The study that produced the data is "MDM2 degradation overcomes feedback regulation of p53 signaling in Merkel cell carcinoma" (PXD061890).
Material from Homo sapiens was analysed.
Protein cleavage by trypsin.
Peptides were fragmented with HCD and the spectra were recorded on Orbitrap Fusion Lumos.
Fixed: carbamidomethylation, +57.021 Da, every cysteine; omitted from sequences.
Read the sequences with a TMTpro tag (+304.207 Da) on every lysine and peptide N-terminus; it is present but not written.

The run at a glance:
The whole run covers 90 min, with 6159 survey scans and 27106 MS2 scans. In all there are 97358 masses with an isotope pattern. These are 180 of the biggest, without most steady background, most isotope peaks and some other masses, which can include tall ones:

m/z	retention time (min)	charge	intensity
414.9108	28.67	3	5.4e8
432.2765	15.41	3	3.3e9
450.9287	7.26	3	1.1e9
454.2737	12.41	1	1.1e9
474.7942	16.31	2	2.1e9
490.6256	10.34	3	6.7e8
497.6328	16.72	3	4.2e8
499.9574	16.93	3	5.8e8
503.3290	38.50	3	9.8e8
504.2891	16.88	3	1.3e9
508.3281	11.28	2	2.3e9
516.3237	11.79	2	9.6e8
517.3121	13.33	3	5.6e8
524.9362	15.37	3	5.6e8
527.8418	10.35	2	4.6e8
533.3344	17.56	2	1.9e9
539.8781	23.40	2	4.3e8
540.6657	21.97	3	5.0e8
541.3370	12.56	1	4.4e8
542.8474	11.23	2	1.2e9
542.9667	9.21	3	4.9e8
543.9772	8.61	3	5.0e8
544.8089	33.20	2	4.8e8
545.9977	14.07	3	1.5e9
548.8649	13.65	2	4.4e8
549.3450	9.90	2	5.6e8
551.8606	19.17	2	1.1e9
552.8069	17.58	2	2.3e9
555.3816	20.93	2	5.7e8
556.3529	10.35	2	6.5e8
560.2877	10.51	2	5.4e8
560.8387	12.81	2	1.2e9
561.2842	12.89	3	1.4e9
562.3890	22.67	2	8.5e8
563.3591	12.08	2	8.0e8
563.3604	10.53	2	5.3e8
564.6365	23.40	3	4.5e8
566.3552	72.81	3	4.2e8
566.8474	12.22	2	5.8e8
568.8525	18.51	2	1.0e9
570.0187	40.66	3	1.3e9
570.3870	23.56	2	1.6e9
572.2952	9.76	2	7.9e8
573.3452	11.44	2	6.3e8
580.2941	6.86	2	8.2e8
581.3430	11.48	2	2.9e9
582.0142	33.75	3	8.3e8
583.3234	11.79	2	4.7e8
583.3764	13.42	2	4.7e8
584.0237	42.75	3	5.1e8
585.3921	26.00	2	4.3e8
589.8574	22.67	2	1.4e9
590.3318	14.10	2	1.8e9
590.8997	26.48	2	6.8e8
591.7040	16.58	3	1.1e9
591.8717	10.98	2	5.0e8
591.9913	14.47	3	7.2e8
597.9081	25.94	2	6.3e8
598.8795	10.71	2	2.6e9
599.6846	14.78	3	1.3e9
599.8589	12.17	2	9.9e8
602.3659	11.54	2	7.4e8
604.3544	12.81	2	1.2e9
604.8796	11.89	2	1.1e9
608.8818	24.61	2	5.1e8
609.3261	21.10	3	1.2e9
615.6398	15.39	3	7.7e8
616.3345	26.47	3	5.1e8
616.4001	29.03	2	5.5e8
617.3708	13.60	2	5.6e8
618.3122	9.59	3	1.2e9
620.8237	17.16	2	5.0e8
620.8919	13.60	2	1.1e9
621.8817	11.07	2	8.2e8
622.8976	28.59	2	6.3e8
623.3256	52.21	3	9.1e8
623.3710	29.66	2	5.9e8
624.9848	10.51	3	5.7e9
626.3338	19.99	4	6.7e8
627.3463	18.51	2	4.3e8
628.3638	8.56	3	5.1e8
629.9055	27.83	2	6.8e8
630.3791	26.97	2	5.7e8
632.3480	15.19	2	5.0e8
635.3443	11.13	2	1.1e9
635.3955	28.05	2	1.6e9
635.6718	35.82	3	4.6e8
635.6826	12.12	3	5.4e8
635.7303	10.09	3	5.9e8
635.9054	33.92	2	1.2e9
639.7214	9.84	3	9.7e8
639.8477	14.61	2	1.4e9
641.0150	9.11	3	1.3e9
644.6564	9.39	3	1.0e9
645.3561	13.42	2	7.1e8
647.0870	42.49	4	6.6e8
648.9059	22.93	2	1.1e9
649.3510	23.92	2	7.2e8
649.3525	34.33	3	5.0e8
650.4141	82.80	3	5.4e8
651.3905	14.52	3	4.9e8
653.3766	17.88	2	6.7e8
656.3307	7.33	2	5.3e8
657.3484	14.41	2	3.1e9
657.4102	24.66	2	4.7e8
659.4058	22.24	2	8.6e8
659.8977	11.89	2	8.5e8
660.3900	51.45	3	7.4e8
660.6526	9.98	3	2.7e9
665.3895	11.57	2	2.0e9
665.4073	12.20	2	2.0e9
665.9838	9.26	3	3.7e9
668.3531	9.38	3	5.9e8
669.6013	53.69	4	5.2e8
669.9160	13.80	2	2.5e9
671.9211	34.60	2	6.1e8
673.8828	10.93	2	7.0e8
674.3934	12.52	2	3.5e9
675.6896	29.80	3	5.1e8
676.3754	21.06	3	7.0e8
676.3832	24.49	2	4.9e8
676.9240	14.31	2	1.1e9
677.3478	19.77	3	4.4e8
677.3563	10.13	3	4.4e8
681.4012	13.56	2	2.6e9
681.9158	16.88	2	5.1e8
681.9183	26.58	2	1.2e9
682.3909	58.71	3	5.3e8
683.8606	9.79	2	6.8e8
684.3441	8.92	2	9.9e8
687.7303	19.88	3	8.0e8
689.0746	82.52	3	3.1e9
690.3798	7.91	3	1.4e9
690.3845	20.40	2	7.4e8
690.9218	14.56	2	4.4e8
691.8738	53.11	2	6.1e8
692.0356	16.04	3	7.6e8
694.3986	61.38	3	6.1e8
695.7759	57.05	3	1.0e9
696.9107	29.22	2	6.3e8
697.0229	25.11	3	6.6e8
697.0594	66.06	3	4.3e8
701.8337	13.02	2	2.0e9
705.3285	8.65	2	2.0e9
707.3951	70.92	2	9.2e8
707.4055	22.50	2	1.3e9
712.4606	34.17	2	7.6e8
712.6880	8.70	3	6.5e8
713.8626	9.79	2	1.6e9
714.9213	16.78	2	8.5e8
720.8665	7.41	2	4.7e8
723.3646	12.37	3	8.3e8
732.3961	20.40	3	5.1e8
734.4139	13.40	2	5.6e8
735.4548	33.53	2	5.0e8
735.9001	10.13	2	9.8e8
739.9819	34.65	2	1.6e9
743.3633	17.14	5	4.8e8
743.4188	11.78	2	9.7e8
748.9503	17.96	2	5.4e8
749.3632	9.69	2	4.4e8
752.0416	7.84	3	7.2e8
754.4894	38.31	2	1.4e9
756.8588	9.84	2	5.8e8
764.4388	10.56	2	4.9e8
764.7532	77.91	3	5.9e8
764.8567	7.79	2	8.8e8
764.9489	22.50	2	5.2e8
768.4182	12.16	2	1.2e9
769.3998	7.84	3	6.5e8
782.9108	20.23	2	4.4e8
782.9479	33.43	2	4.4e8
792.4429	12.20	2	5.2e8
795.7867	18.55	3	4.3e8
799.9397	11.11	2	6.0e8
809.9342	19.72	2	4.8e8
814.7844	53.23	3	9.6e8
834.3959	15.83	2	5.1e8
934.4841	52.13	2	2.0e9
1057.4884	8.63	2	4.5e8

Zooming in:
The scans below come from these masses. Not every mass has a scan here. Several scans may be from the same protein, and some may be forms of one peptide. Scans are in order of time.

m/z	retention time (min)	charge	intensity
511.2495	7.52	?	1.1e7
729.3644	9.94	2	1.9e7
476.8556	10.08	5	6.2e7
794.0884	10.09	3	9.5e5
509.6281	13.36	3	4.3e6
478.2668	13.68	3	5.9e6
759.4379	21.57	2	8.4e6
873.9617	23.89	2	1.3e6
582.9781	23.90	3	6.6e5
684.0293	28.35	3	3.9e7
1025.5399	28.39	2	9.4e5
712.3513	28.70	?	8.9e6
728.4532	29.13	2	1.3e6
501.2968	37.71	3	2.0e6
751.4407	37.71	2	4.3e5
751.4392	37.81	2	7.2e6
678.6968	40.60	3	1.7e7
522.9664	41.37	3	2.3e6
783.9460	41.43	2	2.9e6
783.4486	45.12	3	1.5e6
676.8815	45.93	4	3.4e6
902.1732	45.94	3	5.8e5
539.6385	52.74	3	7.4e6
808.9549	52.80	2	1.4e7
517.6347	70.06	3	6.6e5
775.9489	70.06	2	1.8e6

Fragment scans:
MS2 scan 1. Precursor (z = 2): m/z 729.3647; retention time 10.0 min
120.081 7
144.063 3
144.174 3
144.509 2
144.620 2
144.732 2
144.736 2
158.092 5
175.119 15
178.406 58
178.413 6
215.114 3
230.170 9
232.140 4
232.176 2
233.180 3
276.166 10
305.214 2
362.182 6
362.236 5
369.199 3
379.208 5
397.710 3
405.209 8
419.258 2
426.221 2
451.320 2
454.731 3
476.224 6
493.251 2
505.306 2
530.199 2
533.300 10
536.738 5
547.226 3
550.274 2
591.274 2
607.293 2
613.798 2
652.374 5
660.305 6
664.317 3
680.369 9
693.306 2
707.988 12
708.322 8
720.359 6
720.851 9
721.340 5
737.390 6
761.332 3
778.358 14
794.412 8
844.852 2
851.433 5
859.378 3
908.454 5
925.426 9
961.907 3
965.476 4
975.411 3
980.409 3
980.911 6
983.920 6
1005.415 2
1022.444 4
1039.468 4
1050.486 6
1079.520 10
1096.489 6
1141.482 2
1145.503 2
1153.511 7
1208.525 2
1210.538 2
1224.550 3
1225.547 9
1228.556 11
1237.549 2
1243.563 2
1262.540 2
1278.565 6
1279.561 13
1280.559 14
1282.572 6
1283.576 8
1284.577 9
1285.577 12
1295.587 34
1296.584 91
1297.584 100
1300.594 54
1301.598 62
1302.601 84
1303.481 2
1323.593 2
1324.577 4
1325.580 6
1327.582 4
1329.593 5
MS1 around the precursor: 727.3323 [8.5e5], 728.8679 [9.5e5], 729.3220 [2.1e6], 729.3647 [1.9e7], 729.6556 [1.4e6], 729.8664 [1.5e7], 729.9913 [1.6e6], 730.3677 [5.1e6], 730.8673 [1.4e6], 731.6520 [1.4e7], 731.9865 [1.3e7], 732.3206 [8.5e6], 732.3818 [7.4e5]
Assignments: y1+ +R (175.119) | y2+ +G (232.140) | y3+ +F (379.208) | y4+ +N (493.251) | y5+ +G (550.274) | y6+ +G (607.293) | y7+ +G (664.317) | y8+ +G (721.340) | y9+ +G (778.358) | y10+ +F (925.426) | y11+ +N (1039.468) | y12+ +G (1096.489) | b1+ +G (362.236) | b2+ +G (419.258) | b3+ +N (533.300) | b4+ +F (680.369) | b5+ +G (737.390) | b6+ +G (794.412) | b7+ +G (851.433) | b8+ +G (908.454) | b9+ +G (965.476) | b10+ +N (1079.520) | y1-NH3+ (158.092) | y2-NH3+ (215.114) | y3-NH3+ (362.182) | y4-NH3+ (476.224) | y9-NH3+ (761.332) | y11-NH3+ (1022.444) | a3+ (505.306) | a4+ (652.374) | precursor-H2O++ (720.359) | precursor-NH3++ (720.851) | imm(F) (120.081) | intact tag (305.214)
Putative IDs:
  GGNFGGGGGNFGR, 99%

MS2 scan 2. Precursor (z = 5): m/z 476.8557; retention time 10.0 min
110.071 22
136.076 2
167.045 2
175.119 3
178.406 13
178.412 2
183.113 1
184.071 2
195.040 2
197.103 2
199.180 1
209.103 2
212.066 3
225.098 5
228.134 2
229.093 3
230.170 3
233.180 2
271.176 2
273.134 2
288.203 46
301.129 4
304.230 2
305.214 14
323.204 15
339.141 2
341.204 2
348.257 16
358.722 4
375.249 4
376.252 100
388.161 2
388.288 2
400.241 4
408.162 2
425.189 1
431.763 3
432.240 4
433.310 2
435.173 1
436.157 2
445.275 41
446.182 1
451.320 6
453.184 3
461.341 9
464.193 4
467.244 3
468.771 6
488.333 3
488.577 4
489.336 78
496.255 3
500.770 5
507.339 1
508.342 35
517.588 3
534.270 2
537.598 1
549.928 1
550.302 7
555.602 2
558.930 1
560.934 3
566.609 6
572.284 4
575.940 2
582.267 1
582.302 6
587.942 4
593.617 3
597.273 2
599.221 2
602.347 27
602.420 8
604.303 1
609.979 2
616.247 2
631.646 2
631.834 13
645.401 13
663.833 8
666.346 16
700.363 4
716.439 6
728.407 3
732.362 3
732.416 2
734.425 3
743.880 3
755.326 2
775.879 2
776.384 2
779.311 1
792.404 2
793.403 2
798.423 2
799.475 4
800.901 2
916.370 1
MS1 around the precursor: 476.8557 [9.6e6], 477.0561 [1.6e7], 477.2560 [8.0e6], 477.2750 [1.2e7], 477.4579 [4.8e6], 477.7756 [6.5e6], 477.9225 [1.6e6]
Assignments: y1+ +K (451.320) | y2+ +G (508.342) | y3+ +H (645.401) | y3++ (323.204) | y4+ +A (716.439) | y4++ (358.722) | y5++ +M[Oxidation] (432.240) | y6++ +H (500.770) | y7++ +Y (582.302) | y8++ +Y (663.833) | y9++ +H (732.362) | y9+++ (488.577) | y10++ +S (775.879) | y10+++ (517.588) | y12+++ +NN (593.617) | b1+ +A (376.252) | b2+ +L (489.336) | b3+ +L (602.420) | y1-H2O+ (433.310) | y5-CH4SO+ (799.475) | y5-CH4SO++ (400.241) | y6-CH4SO++ (468.771) | y7-CH4SO++ (550.302) | y8-CH4SO++ (631.834) | y9-CH4SO++ (700.363) | y10-CH4SO++ (743.880) | a1+ (348.257) | a2+ (461.341) | SH-CO internal (197.103) | AH internal (209.103) | SH internal (225.098) | LN internal (228.134) | NN internal (229.093) | HY-CO internal (273.134) | HY internal (301.129) | NSH internal (339.141) | SHY internal (388.161) | NNSH internal (453.184) | HYY internal (464.193) | imm(H) (110.071) | imm(Y) (136.076) | intact tag (305.214) | y10++ M+1 (776.384)
Putative IDs:
  ALLNNSHYYHM[Oxidation]AHGK, 99%

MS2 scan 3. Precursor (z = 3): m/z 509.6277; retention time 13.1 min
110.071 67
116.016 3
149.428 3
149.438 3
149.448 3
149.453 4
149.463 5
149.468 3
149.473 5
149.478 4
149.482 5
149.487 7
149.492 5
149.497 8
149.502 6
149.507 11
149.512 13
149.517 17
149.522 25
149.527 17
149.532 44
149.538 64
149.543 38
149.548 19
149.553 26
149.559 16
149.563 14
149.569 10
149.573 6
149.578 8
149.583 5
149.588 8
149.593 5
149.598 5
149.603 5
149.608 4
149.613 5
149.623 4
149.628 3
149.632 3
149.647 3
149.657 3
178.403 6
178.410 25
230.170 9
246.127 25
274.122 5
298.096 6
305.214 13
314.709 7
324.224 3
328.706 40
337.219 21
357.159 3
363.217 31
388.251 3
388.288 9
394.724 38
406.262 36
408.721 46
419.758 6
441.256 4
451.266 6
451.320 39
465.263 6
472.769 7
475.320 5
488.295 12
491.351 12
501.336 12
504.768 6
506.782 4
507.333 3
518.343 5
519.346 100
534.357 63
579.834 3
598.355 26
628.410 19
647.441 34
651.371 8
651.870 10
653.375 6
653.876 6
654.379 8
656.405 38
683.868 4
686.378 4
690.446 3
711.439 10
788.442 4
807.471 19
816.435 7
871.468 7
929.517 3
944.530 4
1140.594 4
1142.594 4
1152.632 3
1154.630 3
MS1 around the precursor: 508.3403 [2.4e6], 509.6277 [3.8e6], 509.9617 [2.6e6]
Assignments: y1+ +K (451.320) | y2+ +M[Oxidation] (598.355) | y3+ +L (711.439) | y4+ +C (871.468) | y5++ +H (504.768) | b1+ +T (406.262) | b2+ +L (519.346) | b3+ +H (656.405) | b3++ (328.706) | b4+ +C (816.435) | b4++ (408.721) | b5+ +L (929.517) | b5++ (465.263) | y2-CH4SO+ (534.357) | y3-CH4SO+ (647.441) | y4-CH4SO+ (807.471) | y5-CH4SO+ (944.530) | y5-CH4SO++ (472.769) | b2-H2O+ (501.336) | a2+ (491.351) | a3+ (628.410) | a4+ (788.442) | precursor-CH4SO+++ (488.295) | imm(H) (110.071) | intact tag (305.214)
Putative IDs:
  TLHCLM[Oxidation]K, 99%

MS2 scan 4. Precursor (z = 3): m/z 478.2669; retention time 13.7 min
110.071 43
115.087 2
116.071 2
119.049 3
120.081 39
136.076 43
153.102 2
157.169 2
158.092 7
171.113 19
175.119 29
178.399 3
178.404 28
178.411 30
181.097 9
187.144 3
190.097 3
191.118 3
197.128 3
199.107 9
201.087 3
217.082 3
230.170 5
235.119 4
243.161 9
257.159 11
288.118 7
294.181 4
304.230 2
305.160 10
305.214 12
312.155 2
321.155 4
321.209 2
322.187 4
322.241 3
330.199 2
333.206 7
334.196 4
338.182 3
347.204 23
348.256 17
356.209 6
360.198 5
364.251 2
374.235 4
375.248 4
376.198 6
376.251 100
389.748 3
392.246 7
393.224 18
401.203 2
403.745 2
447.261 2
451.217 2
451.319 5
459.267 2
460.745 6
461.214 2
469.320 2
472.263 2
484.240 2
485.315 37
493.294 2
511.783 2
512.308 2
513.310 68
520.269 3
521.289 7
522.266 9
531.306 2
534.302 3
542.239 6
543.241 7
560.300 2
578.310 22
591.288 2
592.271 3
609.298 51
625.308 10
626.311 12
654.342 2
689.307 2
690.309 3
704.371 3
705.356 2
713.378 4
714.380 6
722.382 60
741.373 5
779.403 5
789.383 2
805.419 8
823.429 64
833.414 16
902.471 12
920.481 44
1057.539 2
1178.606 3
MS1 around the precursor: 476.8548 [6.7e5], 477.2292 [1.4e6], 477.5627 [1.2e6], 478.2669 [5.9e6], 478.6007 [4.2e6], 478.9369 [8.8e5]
Assignments: y1+ +R (175.119) | y2+ +F (322.187) | y3+ +A (393.224) | y4+ +E (522.266) | y5+ +S (609.298) | y6+ +L (722.382) | y7+ +T (823.429) | y8+ +P (920.481) | y8++ (460.745) | y9+ +H (1057.539) | b1+ +A (376.251) | b2+ +H (513.310) | b2++ (257.159) | b4++ +PT (356.209) | y1-NH3+ (158.092) | y2-NH3+ (305.160) | y3-NH3+ (376.198) | y5-H2O+ (591.288) | y5-NH3+ (592.271) | y6-H2O+ (704.371) | y6-NH3+ (705.356) | y7-H2O+ (805.419) | y8-H2O+ (902.471) | y9-H2O++ (520.269) | b4-H2O++ (347.204) | b5-H2O++ (403.745) | b6-H2O++ (447.261) | b7-H2O++ (511.783) | a1+ (348.256) | a2+ (485.315) | precursor-H2O+++ (472.263) | PT-CO internal (171.113) | PT-H2O internal (181.097) | PT internal (199.107) | EA internal (201.087) | SE internal (217.082) | HP internal (235.119) | SEA internal (288.118) | LSEA internal (401.203) | imm(H) (110.071) | imm(F) (120.081) | intact tag (305.214)
Putative IDs:
  AHPTLSEAFR, 99%

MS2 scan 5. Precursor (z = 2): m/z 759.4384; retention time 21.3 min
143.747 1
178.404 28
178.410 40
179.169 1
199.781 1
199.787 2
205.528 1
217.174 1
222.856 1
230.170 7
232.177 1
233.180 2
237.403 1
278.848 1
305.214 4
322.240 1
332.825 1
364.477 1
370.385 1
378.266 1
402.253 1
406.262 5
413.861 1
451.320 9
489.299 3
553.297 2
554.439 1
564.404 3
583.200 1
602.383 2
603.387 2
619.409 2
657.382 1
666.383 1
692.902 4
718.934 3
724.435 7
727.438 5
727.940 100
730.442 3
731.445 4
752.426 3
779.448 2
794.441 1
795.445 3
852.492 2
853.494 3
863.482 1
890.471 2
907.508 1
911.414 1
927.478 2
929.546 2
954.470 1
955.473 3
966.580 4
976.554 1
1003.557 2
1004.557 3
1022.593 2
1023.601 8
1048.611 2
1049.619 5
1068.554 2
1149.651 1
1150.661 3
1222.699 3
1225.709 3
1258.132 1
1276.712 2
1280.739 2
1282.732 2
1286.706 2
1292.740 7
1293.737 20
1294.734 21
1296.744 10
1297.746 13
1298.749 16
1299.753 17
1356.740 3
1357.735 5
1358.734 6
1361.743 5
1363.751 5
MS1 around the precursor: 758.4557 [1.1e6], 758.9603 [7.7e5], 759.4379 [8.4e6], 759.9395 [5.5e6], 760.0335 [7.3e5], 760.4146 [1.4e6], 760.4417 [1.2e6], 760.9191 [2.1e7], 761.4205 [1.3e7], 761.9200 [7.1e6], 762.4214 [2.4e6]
Assignments: y1+ +K (451.320) | y2+ +L (564.404) | y3+ +C (724.435) | y4+ +Q (852.492) | b1+ +T (406.262) | b2+ +M[Oxidation] (553.297) | b3+ +L (666.383) | b4+ +Q (794.441) | b5+ +C (954.470) | y6-CH4SO+ (1048.611) | b2-CH4SO+ (489.299) | b3-CH4SO+ (602.383) | b4-CH4SO+ (730.442) | b5-CH4SO+ (890.471) | b6-CH4SO+ (1003.557) | a1+ (378.266) | precursor-CH4SO++ (727.438) | intact tag (305.214)
Putative IDs:
  TM[Oxidation]LQCLK, 90%

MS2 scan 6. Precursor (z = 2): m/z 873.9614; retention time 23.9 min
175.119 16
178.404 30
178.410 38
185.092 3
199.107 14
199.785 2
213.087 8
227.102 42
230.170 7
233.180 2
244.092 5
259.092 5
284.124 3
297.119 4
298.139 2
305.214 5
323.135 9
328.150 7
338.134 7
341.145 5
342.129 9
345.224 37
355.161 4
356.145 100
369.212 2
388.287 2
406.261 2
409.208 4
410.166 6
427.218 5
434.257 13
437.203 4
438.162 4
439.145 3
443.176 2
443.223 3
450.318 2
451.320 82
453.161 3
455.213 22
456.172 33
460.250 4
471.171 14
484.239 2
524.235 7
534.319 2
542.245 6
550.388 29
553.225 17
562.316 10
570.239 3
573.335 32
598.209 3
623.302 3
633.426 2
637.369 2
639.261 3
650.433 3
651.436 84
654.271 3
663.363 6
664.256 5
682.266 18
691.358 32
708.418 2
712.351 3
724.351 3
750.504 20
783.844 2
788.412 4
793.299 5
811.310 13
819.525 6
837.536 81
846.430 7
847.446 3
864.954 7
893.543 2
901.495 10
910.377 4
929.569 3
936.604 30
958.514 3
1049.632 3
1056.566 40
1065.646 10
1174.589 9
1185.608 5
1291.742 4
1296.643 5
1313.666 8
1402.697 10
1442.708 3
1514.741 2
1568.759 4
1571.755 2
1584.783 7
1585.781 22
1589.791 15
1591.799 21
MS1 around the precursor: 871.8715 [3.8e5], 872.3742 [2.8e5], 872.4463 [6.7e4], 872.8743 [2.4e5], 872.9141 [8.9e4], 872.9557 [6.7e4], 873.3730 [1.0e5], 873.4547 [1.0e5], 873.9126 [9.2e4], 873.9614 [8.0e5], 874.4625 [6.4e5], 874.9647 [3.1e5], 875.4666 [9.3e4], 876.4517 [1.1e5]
Assignments: y1+ +R (175.119) | y3+ +AV (345.224) | y4+ +D (460.250) | y5+ +L (573.335) | y8+ +GTD (846.430) | y10+ +PI (1056.566) | y11+ +E (1185.608) | y12+ +Q (1313.666) | b1+ +E (434.257) | b2+ +Q (562.316) | b3+ +E (691.358) | b4+ +P (788.412) | b5+ +I (901.495) | b6+ +G (958.514) | b8+ +TD (1174.589) | b10+ +LD (1402.697) | y4-NH3+ (443.223) | y12-NH3+ (1296.643) | a1+ (406.261) | a2+ (534.319) | a3+ (663.363) | precursor-H2O++ (864.954) | QEP internal (355.161) | PIGT internal (369.212) | PIGTD internal (484.239) | intact tag (305.214)
Putative IDs:
  EQEPIGTDLDAVR, 99%

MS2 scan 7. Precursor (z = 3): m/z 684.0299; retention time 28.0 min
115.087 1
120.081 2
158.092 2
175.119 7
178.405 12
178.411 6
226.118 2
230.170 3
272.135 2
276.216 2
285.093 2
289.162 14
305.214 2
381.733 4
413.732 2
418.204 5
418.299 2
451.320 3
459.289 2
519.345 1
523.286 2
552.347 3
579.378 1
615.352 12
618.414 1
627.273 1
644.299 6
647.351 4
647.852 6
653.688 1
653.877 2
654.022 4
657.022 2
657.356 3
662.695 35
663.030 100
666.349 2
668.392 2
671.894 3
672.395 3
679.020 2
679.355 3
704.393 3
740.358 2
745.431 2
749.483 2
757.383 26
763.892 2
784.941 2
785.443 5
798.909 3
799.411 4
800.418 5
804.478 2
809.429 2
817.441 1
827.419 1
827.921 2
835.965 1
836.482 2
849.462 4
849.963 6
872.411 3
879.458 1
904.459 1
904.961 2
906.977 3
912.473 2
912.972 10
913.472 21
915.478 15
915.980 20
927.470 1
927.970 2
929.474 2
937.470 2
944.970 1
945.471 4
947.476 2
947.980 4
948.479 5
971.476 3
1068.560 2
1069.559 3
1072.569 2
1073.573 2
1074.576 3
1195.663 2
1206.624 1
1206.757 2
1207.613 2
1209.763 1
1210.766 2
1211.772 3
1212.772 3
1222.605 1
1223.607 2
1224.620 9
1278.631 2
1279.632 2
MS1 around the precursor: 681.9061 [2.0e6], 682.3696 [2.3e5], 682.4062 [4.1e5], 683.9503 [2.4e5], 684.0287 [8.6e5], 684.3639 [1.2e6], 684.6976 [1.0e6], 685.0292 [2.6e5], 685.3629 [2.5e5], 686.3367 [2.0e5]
Assignments: y1+ +R (175.119) | y2+ +N (289.162) | y3+ +E (418.204) | y5+ +PE (644.299) | y6+ +L (757.383) | y7+ +D (872.411) | y8+ +V (971.476) | y11+ +PGV (1224.620) | b2+ +M[Oxidation]A (523.286) | b4++ +FR (413.732) | b9++ (647.351) | y1-NH3+ (158.092) | y2-NH3+ (272.135) | y5-NH3+ (627.273) | y6-NH3+ (740.358) | b2-CH4SO+ (459.289) | b4-NH3+ (809.429) | b14-H2O++ (929.474) | precursor-CH4SO+++ (662.695) | imm(F) (120.081) | intact tag (305.214) | b9++ M+1 (647.852)
Putative IDs:
  M[Oxidation]AFRPGVVDLPEENR, 99%

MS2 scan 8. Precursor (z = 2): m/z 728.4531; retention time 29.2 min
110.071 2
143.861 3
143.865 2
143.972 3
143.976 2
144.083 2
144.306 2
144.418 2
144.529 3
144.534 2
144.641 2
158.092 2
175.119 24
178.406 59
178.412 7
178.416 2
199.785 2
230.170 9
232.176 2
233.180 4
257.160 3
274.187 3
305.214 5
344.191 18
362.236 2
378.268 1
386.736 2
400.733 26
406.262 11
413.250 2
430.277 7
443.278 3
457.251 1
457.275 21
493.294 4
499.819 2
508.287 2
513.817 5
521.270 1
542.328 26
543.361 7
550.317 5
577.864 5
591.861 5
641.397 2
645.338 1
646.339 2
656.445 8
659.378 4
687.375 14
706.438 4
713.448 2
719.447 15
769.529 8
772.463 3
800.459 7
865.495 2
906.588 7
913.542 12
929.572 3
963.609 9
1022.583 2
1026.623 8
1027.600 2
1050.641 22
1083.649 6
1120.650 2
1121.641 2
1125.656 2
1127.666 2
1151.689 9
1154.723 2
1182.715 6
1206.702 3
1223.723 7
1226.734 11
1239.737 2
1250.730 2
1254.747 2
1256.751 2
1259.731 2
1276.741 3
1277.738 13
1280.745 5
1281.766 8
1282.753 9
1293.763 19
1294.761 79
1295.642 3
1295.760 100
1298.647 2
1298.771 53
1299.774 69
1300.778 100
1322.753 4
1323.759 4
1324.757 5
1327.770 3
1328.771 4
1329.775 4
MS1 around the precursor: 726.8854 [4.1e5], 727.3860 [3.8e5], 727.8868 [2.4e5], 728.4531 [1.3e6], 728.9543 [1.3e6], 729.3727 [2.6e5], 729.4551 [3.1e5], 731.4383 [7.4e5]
Assignments: y1+ +R (175.119) | y2+ +V (274.187) | y4+ +GV (430.277) | y5+ +L (543.361) | y6+ +L (656.445) | y7+ +L (769.529) | y8+ +H (906.588) | y9+ +G (963.609) | y10+ +S (1050.641) | b1+ +T (406.262) | b2+ +S (493.294) | b3+ +G (550.317) | b4+ +H (687.375) | b5+ +L (800.459) | b5++ (400.733) | b6+ +L (913.542) | b6++ (457.275) | b7+ +L (1026.623) | b7++ (513.817) | b8+ +G (1083.649) | b8++ (542.328) | b9+ +V (1182.715) | b9++ (591.861) | b10++ +V (641.397) | y1-NH3+ (158.092) | y2-NH3+ (257.160) | y4-NH3+ (413.250) | a1+ (378.268) | a4+ (659.378) | a5+ (772.463) | a9+ (1154.723) | precursor-H2O++ (719.447) | imm(H) (110.071) | intact tag (305.214)
Putative IDs:
  TSGHLLLGVVR, 99%

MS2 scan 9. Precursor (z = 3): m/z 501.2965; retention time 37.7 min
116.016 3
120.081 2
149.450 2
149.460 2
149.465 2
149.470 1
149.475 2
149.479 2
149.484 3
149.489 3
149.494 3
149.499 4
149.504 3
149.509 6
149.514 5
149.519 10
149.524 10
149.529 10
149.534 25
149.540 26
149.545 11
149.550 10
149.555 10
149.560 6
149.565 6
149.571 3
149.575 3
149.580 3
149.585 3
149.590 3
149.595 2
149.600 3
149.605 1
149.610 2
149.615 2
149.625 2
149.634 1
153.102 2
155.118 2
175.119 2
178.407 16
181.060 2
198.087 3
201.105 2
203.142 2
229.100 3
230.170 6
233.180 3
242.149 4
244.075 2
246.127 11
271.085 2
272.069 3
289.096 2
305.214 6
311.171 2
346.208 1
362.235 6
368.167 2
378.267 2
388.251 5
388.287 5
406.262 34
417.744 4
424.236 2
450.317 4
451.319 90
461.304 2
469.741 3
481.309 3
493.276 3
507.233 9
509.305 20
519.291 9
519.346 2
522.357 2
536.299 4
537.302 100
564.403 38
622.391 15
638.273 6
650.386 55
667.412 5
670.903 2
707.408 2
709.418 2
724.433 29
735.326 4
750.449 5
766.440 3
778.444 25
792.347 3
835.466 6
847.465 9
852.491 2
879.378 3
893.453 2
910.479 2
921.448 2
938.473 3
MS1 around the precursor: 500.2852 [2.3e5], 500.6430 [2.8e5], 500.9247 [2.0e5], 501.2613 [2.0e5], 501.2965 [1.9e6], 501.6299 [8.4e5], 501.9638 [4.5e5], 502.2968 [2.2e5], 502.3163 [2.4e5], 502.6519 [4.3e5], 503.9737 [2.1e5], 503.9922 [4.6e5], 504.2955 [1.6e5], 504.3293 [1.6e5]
Against scan 5, this peptide measures about 15.99 Da lighter. The peaks in common include scan 5's b1+, y1+, y2+, y3+ and y4+. Moved by the same mass: that scan's b2+ to 537.302, b3+ to 650.386, b4+ to 778.444, b5+ to 938.473.
Assignments: y1+ +K (451.319) | y2+ +L (564.403) | y3+ +C (724.433) | y4+ +Q (852.491) | b1+ +T (406.262) | b2+ +M (537.302) | b3+ +L (650.386) | b4+ +Q (778.444) | b5+ +C (938.473) | y3-NH3+ (707.408) | y4-NH3+ (835.466) | b2-H2O+ (519.291) | b5-NH3+ (921.448) | a1+ (378.267) | a2+ (509.305) | a3+ (622.391) | a4+ (750.449) | a5+ (910.479) | LQ internal (242.149) | QC internal (289.096) | intact tag (305.214)
Putative IDs:
  TMLQCLK, 99%

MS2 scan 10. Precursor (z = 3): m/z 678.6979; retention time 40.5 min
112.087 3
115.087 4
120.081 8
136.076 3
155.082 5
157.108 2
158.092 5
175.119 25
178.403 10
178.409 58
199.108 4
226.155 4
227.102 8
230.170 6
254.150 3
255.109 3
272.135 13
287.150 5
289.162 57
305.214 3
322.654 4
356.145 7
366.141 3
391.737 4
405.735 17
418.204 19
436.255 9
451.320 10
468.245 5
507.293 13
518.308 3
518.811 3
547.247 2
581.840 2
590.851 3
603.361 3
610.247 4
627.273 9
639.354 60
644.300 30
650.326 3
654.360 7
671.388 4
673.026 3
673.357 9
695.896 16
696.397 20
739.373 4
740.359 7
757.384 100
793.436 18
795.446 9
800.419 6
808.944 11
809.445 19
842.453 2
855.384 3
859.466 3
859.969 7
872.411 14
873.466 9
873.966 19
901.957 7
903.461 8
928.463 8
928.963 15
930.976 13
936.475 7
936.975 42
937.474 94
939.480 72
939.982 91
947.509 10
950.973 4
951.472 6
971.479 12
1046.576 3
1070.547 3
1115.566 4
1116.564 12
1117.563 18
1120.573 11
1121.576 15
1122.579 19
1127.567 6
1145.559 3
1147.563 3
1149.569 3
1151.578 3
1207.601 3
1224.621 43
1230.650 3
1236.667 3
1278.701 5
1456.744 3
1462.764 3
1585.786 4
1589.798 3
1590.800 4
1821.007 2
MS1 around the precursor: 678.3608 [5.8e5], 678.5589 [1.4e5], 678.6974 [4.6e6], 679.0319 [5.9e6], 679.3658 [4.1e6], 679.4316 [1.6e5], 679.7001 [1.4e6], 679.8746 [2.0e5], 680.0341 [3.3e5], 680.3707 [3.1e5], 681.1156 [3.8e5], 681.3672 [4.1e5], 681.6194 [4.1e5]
Compared with scan 7, the neutral mass is about 16.00 Da lighter. The peaks in common include that scan's y1+, y2+, y3+, y5+, y6+, y7+, y8+ and y11+. Shifted by that mass, divided by the ion's charge: that scan's b2+ to 507.293, b4++ to 405.735, b9++ to 639.354.
Assignments: y1+ +R (175.119) | y2+ +N (289.162) | y3+ +E (418.204) | y4+ +E (547.247) | y5+ +P (644.300) | y5++ (322.654) | y6+ +L (757.384) | y7+ +D (872.411) | y8+ +V (971.479) | y9+ +V (1070.547) | y10+ +G (1127.567) | y11+ +P (1224.621) | b1+ +M (436.255) | b2+ +A (507.293) | b3+ +F (654.360) | b4++ +R (405.735) | b8++ (581.840) | b9++ +D (639.354) | b10++ +L (695.896) | b12++ +PE (808.944) | b13++ +E (873.466) | y1-H2O+ (157.108) | y1-NH3+ (158.092) | y2-NH3+ (272.135) | y5-NH3+ (627.273) | y6-H2O+ (739.373) | y6-NH3+ (740.359) | y7-NH3+ (855.384) | y11-NH3+ (1207.601) | b4-NH3+ (793.436) | b6-NH3+ (947.509) | b7-NH3+ (1046.576) | precursor-NH3+++ (673.026) | PG internal (155.082) | PE-CO internal (199.108) | PE internal (227.102) | PGV internal (254.150) | PEE internal (356.145) | PGVVD internal (468.245) | imm(R-NH3) (112.087) | imm(F) (120.081) | intact tag (305.214) | b10++ M+1 (696.397) | b12++ M+1 (809.445)
Putative IDs:
  MAFRPGVVDLPEENR, 99%

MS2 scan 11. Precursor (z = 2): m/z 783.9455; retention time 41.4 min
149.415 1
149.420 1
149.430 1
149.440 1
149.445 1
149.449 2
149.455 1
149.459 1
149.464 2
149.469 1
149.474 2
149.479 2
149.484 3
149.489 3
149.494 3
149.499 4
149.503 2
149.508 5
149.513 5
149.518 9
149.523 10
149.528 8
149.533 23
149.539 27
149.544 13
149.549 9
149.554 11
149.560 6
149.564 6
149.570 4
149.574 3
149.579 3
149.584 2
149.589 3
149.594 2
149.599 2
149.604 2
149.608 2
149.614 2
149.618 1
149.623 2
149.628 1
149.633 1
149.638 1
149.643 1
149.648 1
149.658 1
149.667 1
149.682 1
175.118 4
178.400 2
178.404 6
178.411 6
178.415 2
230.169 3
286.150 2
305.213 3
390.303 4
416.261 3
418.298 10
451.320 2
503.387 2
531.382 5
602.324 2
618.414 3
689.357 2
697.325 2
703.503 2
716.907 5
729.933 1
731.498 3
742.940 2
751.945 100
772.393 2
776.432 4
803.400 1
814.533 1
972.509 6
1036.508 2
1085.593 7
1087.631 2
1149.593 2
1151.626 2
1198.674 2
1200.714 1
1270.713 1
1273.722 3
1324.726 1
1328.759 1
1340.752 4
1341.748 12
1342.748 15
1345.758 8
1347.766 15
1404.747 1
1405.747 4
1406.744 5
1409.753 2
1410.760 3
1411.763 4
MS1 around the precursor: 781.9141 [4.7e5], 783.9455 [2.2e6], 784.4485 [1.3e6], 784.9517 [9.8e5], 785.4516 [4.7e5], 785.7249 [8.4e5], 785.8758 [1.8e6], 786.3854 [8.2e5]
Assignments: y1+ +R (175.118) | y3+ +LQ (416.261) | y5+ +GE (602.324) | y6+ +S (689.357) | y9+ +SLM[Oxidation] (1036.508) | y10+ +I (1149.593) | b1+ +L (418.298) | b2+ +I (531.382) | b3+ +S (618.414) | b4+ +L (731.498) | b8+ (1151.626) | y2-NH3+ (286.150) | y7-CH4SO+ (772.393) | y9-CH4SO+ (972.509) | y10-CH4SO+ (1085.593) | b5-CH4SO+ (814.533) | b8-CH4SO+ (1087.631) | b9-CH4SO+ (1200.714) | a1+ (390.303) | a2+ (503.387) | a4+ (703.503) | precursor-CH4SO++ (751.945) | intact tag (305.213)
Putative IDs:
  LISLM[Oxidation]SGELQR, 90%

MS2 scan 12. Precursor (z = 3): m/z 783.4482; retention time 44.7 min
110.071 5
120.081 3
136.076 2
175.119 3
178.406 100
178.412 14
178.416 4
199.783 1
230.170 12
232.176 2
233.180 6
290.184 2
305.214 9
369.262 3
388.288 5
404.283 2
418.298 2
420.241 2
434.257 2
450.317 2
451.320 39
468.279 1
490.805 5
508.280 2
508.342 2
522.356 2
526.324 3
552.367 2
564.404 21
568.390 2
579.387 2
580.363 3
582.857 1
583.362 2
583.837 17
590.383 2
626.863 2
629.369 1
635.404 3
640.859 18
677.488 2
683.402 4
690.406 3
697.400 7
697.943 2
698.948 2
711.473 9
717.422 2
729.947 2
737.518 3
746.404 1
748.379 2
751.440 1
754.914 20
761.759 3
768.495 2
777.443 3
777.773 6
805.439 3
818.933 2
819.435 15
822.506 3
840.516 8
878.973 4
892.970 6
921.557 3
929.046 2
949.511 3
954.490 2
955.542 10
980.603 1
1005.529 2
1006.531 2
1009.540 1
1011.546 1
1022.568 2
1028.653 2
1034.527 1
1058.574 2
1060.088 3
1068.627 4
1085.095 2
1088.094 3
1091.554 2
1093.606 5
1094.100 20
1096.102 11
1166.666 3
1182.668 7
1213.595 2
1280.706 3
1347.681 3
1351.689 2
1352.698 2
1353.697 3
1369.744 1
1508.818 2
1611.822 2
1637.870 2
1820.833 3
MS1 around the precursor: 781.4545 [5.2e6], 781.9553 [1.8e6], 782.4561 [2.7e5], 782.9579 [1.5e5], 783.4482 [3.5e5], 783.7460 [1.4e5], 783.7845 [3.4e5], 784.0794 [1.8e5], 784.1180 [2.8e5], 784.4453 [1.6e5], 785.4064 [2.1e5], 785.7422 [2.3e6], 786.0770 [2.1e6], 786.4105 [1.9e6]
Assignments: y1+ +K (451.320) | y2+ +L (564.404) | y3+ +F (711.473) | y4+ +E (840.516) | y5+ +D (955.542) | y6+ +L (1068.627) | y7+ +N (1182.668) | y12+ (1611.822) | b1+ +K (737.518) | b1++ (369.262) | b4+ +GGE (980.603) | b4++ (490.805) | b5++ +A (526.324) | b6+ +D (1166.666) | b6++ (583.837) | b7+ +N (1280.706) | b7++ (640.859) | b8++ +L (697.400) | b9+ +D (1508.818) | b9++ (754.914) | b10+ +E (1637.870) | b10++ (819.435) | b11++ +F (892.970) | b12++ +L (949.511) | y4-H2O+ (822.506) | b9-NH3++ (746.404) | precursor-H2O+++ (777.443) | precursor-NH3+++ (777.773) | imm(F) (120.081) | intact tag (305.214)
Putative IDs:
  KGGEADNLDEFLK, 99%

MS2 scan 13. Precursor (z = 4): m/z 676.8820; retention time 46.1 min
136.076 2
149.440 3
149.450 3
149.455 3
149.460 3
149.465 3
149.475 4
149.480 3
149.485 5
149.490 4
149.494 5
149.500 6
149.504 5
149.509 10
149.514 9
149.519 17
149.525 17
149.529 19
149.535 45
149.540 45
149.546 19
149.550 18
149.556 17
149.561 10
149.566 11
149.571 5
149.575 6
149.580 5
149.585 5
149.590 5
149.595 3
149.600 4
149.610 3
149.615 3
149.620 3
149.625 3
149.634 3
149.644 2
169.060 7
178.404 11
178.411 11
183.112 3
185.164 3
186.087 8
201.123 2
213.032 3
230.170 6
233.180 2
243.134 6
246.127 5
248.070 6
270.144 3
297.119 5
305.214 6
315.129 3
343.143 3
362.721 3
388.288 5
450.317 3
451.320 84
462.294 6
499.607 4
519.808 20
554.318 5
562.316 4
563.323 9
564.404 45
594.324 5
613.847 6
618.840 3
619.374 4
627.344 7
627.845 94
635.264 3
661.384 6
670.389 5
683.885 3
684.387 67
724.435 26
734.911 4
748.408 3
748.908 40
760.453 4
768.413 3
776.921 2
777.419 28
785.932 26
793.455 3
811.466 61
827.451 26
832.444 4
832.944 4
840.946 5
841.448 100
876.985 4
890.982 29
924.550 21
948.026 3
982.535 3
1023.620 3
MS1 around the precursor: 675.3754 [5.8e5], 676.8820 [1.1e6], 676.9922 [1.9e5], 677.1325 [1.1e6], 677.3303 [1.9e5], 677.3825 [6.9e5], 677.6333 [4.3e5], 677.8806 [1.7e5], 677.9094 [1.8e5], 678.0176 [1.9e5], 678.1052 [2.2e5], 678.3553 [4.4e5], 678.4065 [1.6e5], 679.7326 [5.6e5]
Assignments: y1+ +K (451.320) | y2+ +L (564.404) | y3+ +C (724.435) | y3++ (362.721) | y4+ +S (811.466) | y5+ +I (924.550) | y6+ +V (1023.620) | b3++ +AKD (462.294) | b4++ +D (519.808) | b5++ +S (563.323) | b6++ +E (627.845) | b7++ +L (684.387) | b8++ +E (748.908) | b9++ +G (777.419) | b10++ +Q (841.448) | b11++ +V (890.982) | y4-H2O+ (793.455) | b5-H2O++ (554.318) | b6-H2O++ (618.840) | b9-H2O++ (768.413) | b10-H2O++ (832.444) | b13-NH3++ (982.535) | IS-H2O internal (183.112) | GQ internal (186.087) | IS internal (201.123) | EL internal (243.134) | SC internal (248.070) | EGQ-H2O internal (297.119) | EGQ internal (315.129) | intact tag (305.214) | b10-H2O++ M+1 (832.944)
Putative IDs:
  AKDDSELEGQVISCLK, 99%

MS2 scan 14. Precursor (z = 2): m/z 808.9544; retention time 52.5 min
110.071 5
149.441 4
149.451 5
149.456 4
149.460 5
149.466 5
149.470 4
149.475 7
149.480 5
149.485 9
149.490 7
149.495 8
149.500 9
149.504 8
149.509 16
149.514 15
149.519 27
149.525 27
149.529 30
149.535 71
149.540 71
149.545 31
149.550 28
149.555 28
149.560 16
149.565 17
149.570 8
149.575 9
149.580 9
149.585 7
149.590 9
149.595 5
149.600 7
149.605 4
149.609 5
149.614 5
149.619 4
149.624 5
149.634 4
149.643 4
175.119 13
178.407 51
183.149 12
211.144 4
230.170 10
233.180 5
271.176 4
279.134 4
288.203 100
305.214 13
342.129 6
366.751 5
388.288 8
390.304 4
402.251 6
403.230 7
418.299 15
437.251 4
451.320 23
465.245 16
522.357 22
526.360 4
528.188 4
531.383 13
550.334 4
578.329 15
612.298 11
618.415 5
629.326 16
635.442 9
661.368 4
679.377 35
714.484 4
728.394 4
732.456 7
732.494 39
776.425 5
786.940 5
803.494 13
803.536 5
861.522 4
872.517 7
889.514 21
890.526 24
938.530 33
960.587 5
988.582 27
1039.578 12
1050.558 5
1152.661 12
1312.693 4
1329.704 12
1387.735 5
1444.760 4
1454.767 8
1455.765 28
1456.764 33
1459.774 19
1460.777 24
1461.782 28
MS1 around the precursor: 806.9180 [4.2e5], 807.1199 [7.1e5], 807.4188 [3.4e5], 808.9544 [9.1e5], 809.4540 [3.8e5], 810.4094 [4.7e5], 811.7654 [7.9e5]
Assignments: y1+ +R (175.119) | y2+ +L (288.203) | y3+ +D (403.230) | y5+ +PE (629.326) | y6+ +V (728.394) | y8+ +PL (938.530) | y9+ +T (1039.578) | y10+ +L (1152.661) | b1+ +C (465.245) | b2+ +L (578.329) | b3+ +T (679.377) | b4+ +P (776.425) | b5+ +L (889.514) | b6+ +V (988.582) | b9+ +PED (1329.704) | y2-NH3+ (271.176) | y5-NH3+ (612.298) | b3-H2O+ (661.368) | a1+ (437.251) | a2+ (550.334) | a5+ (861.522) | a6+ (960.587) | PED internal (342.129) | intact tag (305.214)
Putative IDs:
  CLTPLVPEDLR, 99%

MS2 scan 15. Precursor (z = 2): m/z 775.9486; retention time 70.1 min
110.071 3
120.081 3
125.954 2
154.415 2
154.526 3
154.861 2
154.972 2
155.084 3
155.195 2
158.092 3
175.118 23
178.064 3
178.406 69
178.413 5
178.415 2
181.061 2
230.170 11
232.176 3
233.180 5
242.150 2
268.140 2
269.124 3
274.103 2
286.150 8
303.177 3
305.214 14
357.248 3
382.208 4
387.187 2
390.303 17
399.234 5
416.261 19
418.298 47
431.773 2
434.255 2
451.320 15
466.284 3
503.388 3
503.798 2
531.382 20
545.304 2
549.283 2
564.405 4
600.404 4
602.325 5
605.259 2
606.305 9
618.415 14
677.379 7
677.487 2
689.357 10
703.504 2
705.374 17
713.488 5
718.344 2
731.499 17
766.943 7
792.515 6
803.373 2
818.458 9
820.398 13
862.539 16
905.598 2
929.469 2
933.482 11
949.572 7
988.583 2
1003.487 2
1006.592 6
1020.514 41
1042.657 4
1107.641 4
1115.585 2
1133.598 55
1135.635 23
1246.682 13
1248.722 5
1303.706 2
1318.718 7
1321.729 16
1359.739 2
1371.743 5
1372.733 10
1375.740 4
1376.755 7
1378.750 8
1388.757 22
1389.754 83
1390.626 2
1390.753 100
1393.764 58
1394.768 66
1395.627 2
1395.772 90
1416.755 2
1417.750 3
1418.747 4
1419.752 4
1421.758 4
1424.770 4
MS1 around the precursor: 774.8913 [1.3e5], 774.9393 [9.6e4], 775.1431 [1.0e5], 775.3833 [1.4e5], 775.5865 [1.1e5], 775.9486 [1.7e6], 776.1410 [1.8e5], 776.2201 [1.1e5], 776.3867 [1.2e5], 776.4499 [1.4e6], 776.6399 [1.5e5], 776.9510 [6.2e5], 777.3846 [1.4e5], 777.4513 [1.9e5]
Against scan 11, this peptide measures about 15.99 Da lighter. Shared peaks include scan 11's b1+, b2+, b3+, b4+, y1+, y3+, y5+ and y6+. Shifted by that mass: that scan's b8+ to 1135.635, y9+ to 1020.514, y10+ to 1133.598.
Assignments: y1+ +R (175.118) | y2+ +Q (303.177) | y3+ +L (416.261) | y4+ +E (545.304) | y5+ +G (602.325) | y6+ +S (689.357) | y7+ +M (820.398) | y8+ +L (933.482) | y9+ +S (1020.514) | y10+ +I (1133.598) | b1+ +L (418.298) | b2+ +I (531.382) | b3+ +S (618.415) | b4+ +L (731.499) | b5+ +M (862.539) | b6+ +S (949.572) | b7+ +G (1006.592) | b8+ +E (1135.635) | b9+ +L (1248.722) | y1-NH3+ (158.092) | y2-NH3+ (286.150) | y3-NH3+ (399.234) | y7-NH3+ (803.373) | y9-NH3+ (1003.487) | y10-H2O+ (1115.585) | b3-H2O+ (600.404) | b4-H2O+ (713.488) | b7-H2O+ (988.583) | b10-NH3+ (1359.739) | a1+ (390.303) | a2+ (503.388) | a4+ (703.504) | a8+ (1107.641) | precursor-H2O++ (766.943) | SGE internal (274.103) | SGEL internal (387.187) | intact tag (305.214)
Putative IDs:
  LISLMSGELQR, 99%

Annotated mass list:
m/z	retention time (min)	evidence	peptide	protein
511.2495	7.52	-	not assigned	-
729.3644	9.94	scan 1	GGNFGGGGGNFGR	HNRNPA3
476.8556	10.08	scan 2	ALLNNSHYYHM[Oxidation]AHGK	DLD
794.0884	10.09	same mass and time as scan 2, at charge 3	ALLNNSHYYHM[Oxidation]AHGK	DLD
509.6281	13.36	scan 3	TLHCLM[Oxidation]K	GLG1
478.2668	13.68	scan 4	AHPTLSEAFR	DLD
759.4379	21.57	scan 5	TM[Oxidation]LQCLK	GLG1
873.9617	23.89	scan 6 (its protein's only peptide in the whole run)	EQEPIGTDLDAVR	MYBL2 (rests on one peptide)
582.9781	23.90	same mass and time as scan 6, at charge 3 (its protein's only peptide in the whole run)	EQEPIGTDLDAVR	MYBL2 (rests on one peptide)
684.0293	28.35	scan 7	M[Oxidation]AFRPGVVDLPEENR	RAD21
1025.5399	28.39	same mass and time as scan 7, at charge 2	M[Oxidation]AFRPGVVDLPEENR	RAD21
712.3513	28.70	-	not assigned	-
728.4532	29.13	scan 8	TSGHLLLGVVR	RAD21 (or a close relative)
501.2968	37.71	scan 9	TMLQCLK	GLG1
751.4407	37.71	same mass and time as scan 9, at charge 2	TMLQCLK	GLG1
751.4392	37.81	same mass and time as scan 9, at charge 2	TMLQCLK	GLG1
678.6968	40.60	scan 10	MAFRPGVVDLPEENR	RAD21
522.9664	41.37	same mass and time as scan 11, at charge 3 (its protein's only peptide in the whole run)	LISLM[Oxidation]SGELQR	C2CD5 (rests on one peptide)
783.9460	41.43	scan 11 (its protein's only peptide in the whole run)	LISLM[Oxidation]SGELQR	C2CD5 (rests on one peptide)
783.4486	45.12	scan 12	KGGEADNLDEFLK	RAD21
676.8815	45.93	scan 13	AKDDSELEGQVISCLK	GLG1
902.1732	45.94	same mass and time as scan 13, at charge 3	AKDDSELEGQVISCLK	GLG1
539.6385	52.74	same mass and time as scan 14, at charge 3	CLTPLVPEDLR	RAD21
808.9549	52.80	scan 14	CLTPLVPEDLR	RAD21
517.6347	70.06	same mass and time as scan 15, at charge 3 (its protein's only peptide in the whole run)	LISLMSGELQR	C2CD5 (rests on one peptide)
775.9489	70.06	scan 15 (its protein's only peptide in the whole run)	LISLMSGELQR	C2CD5 (rests on one peptide)

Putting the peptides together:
- Scans 2 and 4: 2 peptides of Dihydrolipoyl dehydrogenase, mitochondrial (DLD, P09622). These scans cover residues 90-104 and 486-495 of its 509 residues.
- Scans 3, 5, 9 and 13: 3 peptides of Golgi apparatus protein 1 (GLG1, Q92896). These scans cover residues 461-467, 899-905 and 957-972 of its 1179 residues.
- Scans 7, 8, 10, 12 and 14: 4 peptides of Double-strand-break repair protein rad21 homolog (RAD21, O60216). These scans cover residues 55-65, 87-101, 392-402 and 406-418 of its 631 residues. 1 of the peptides could also come from a close relative.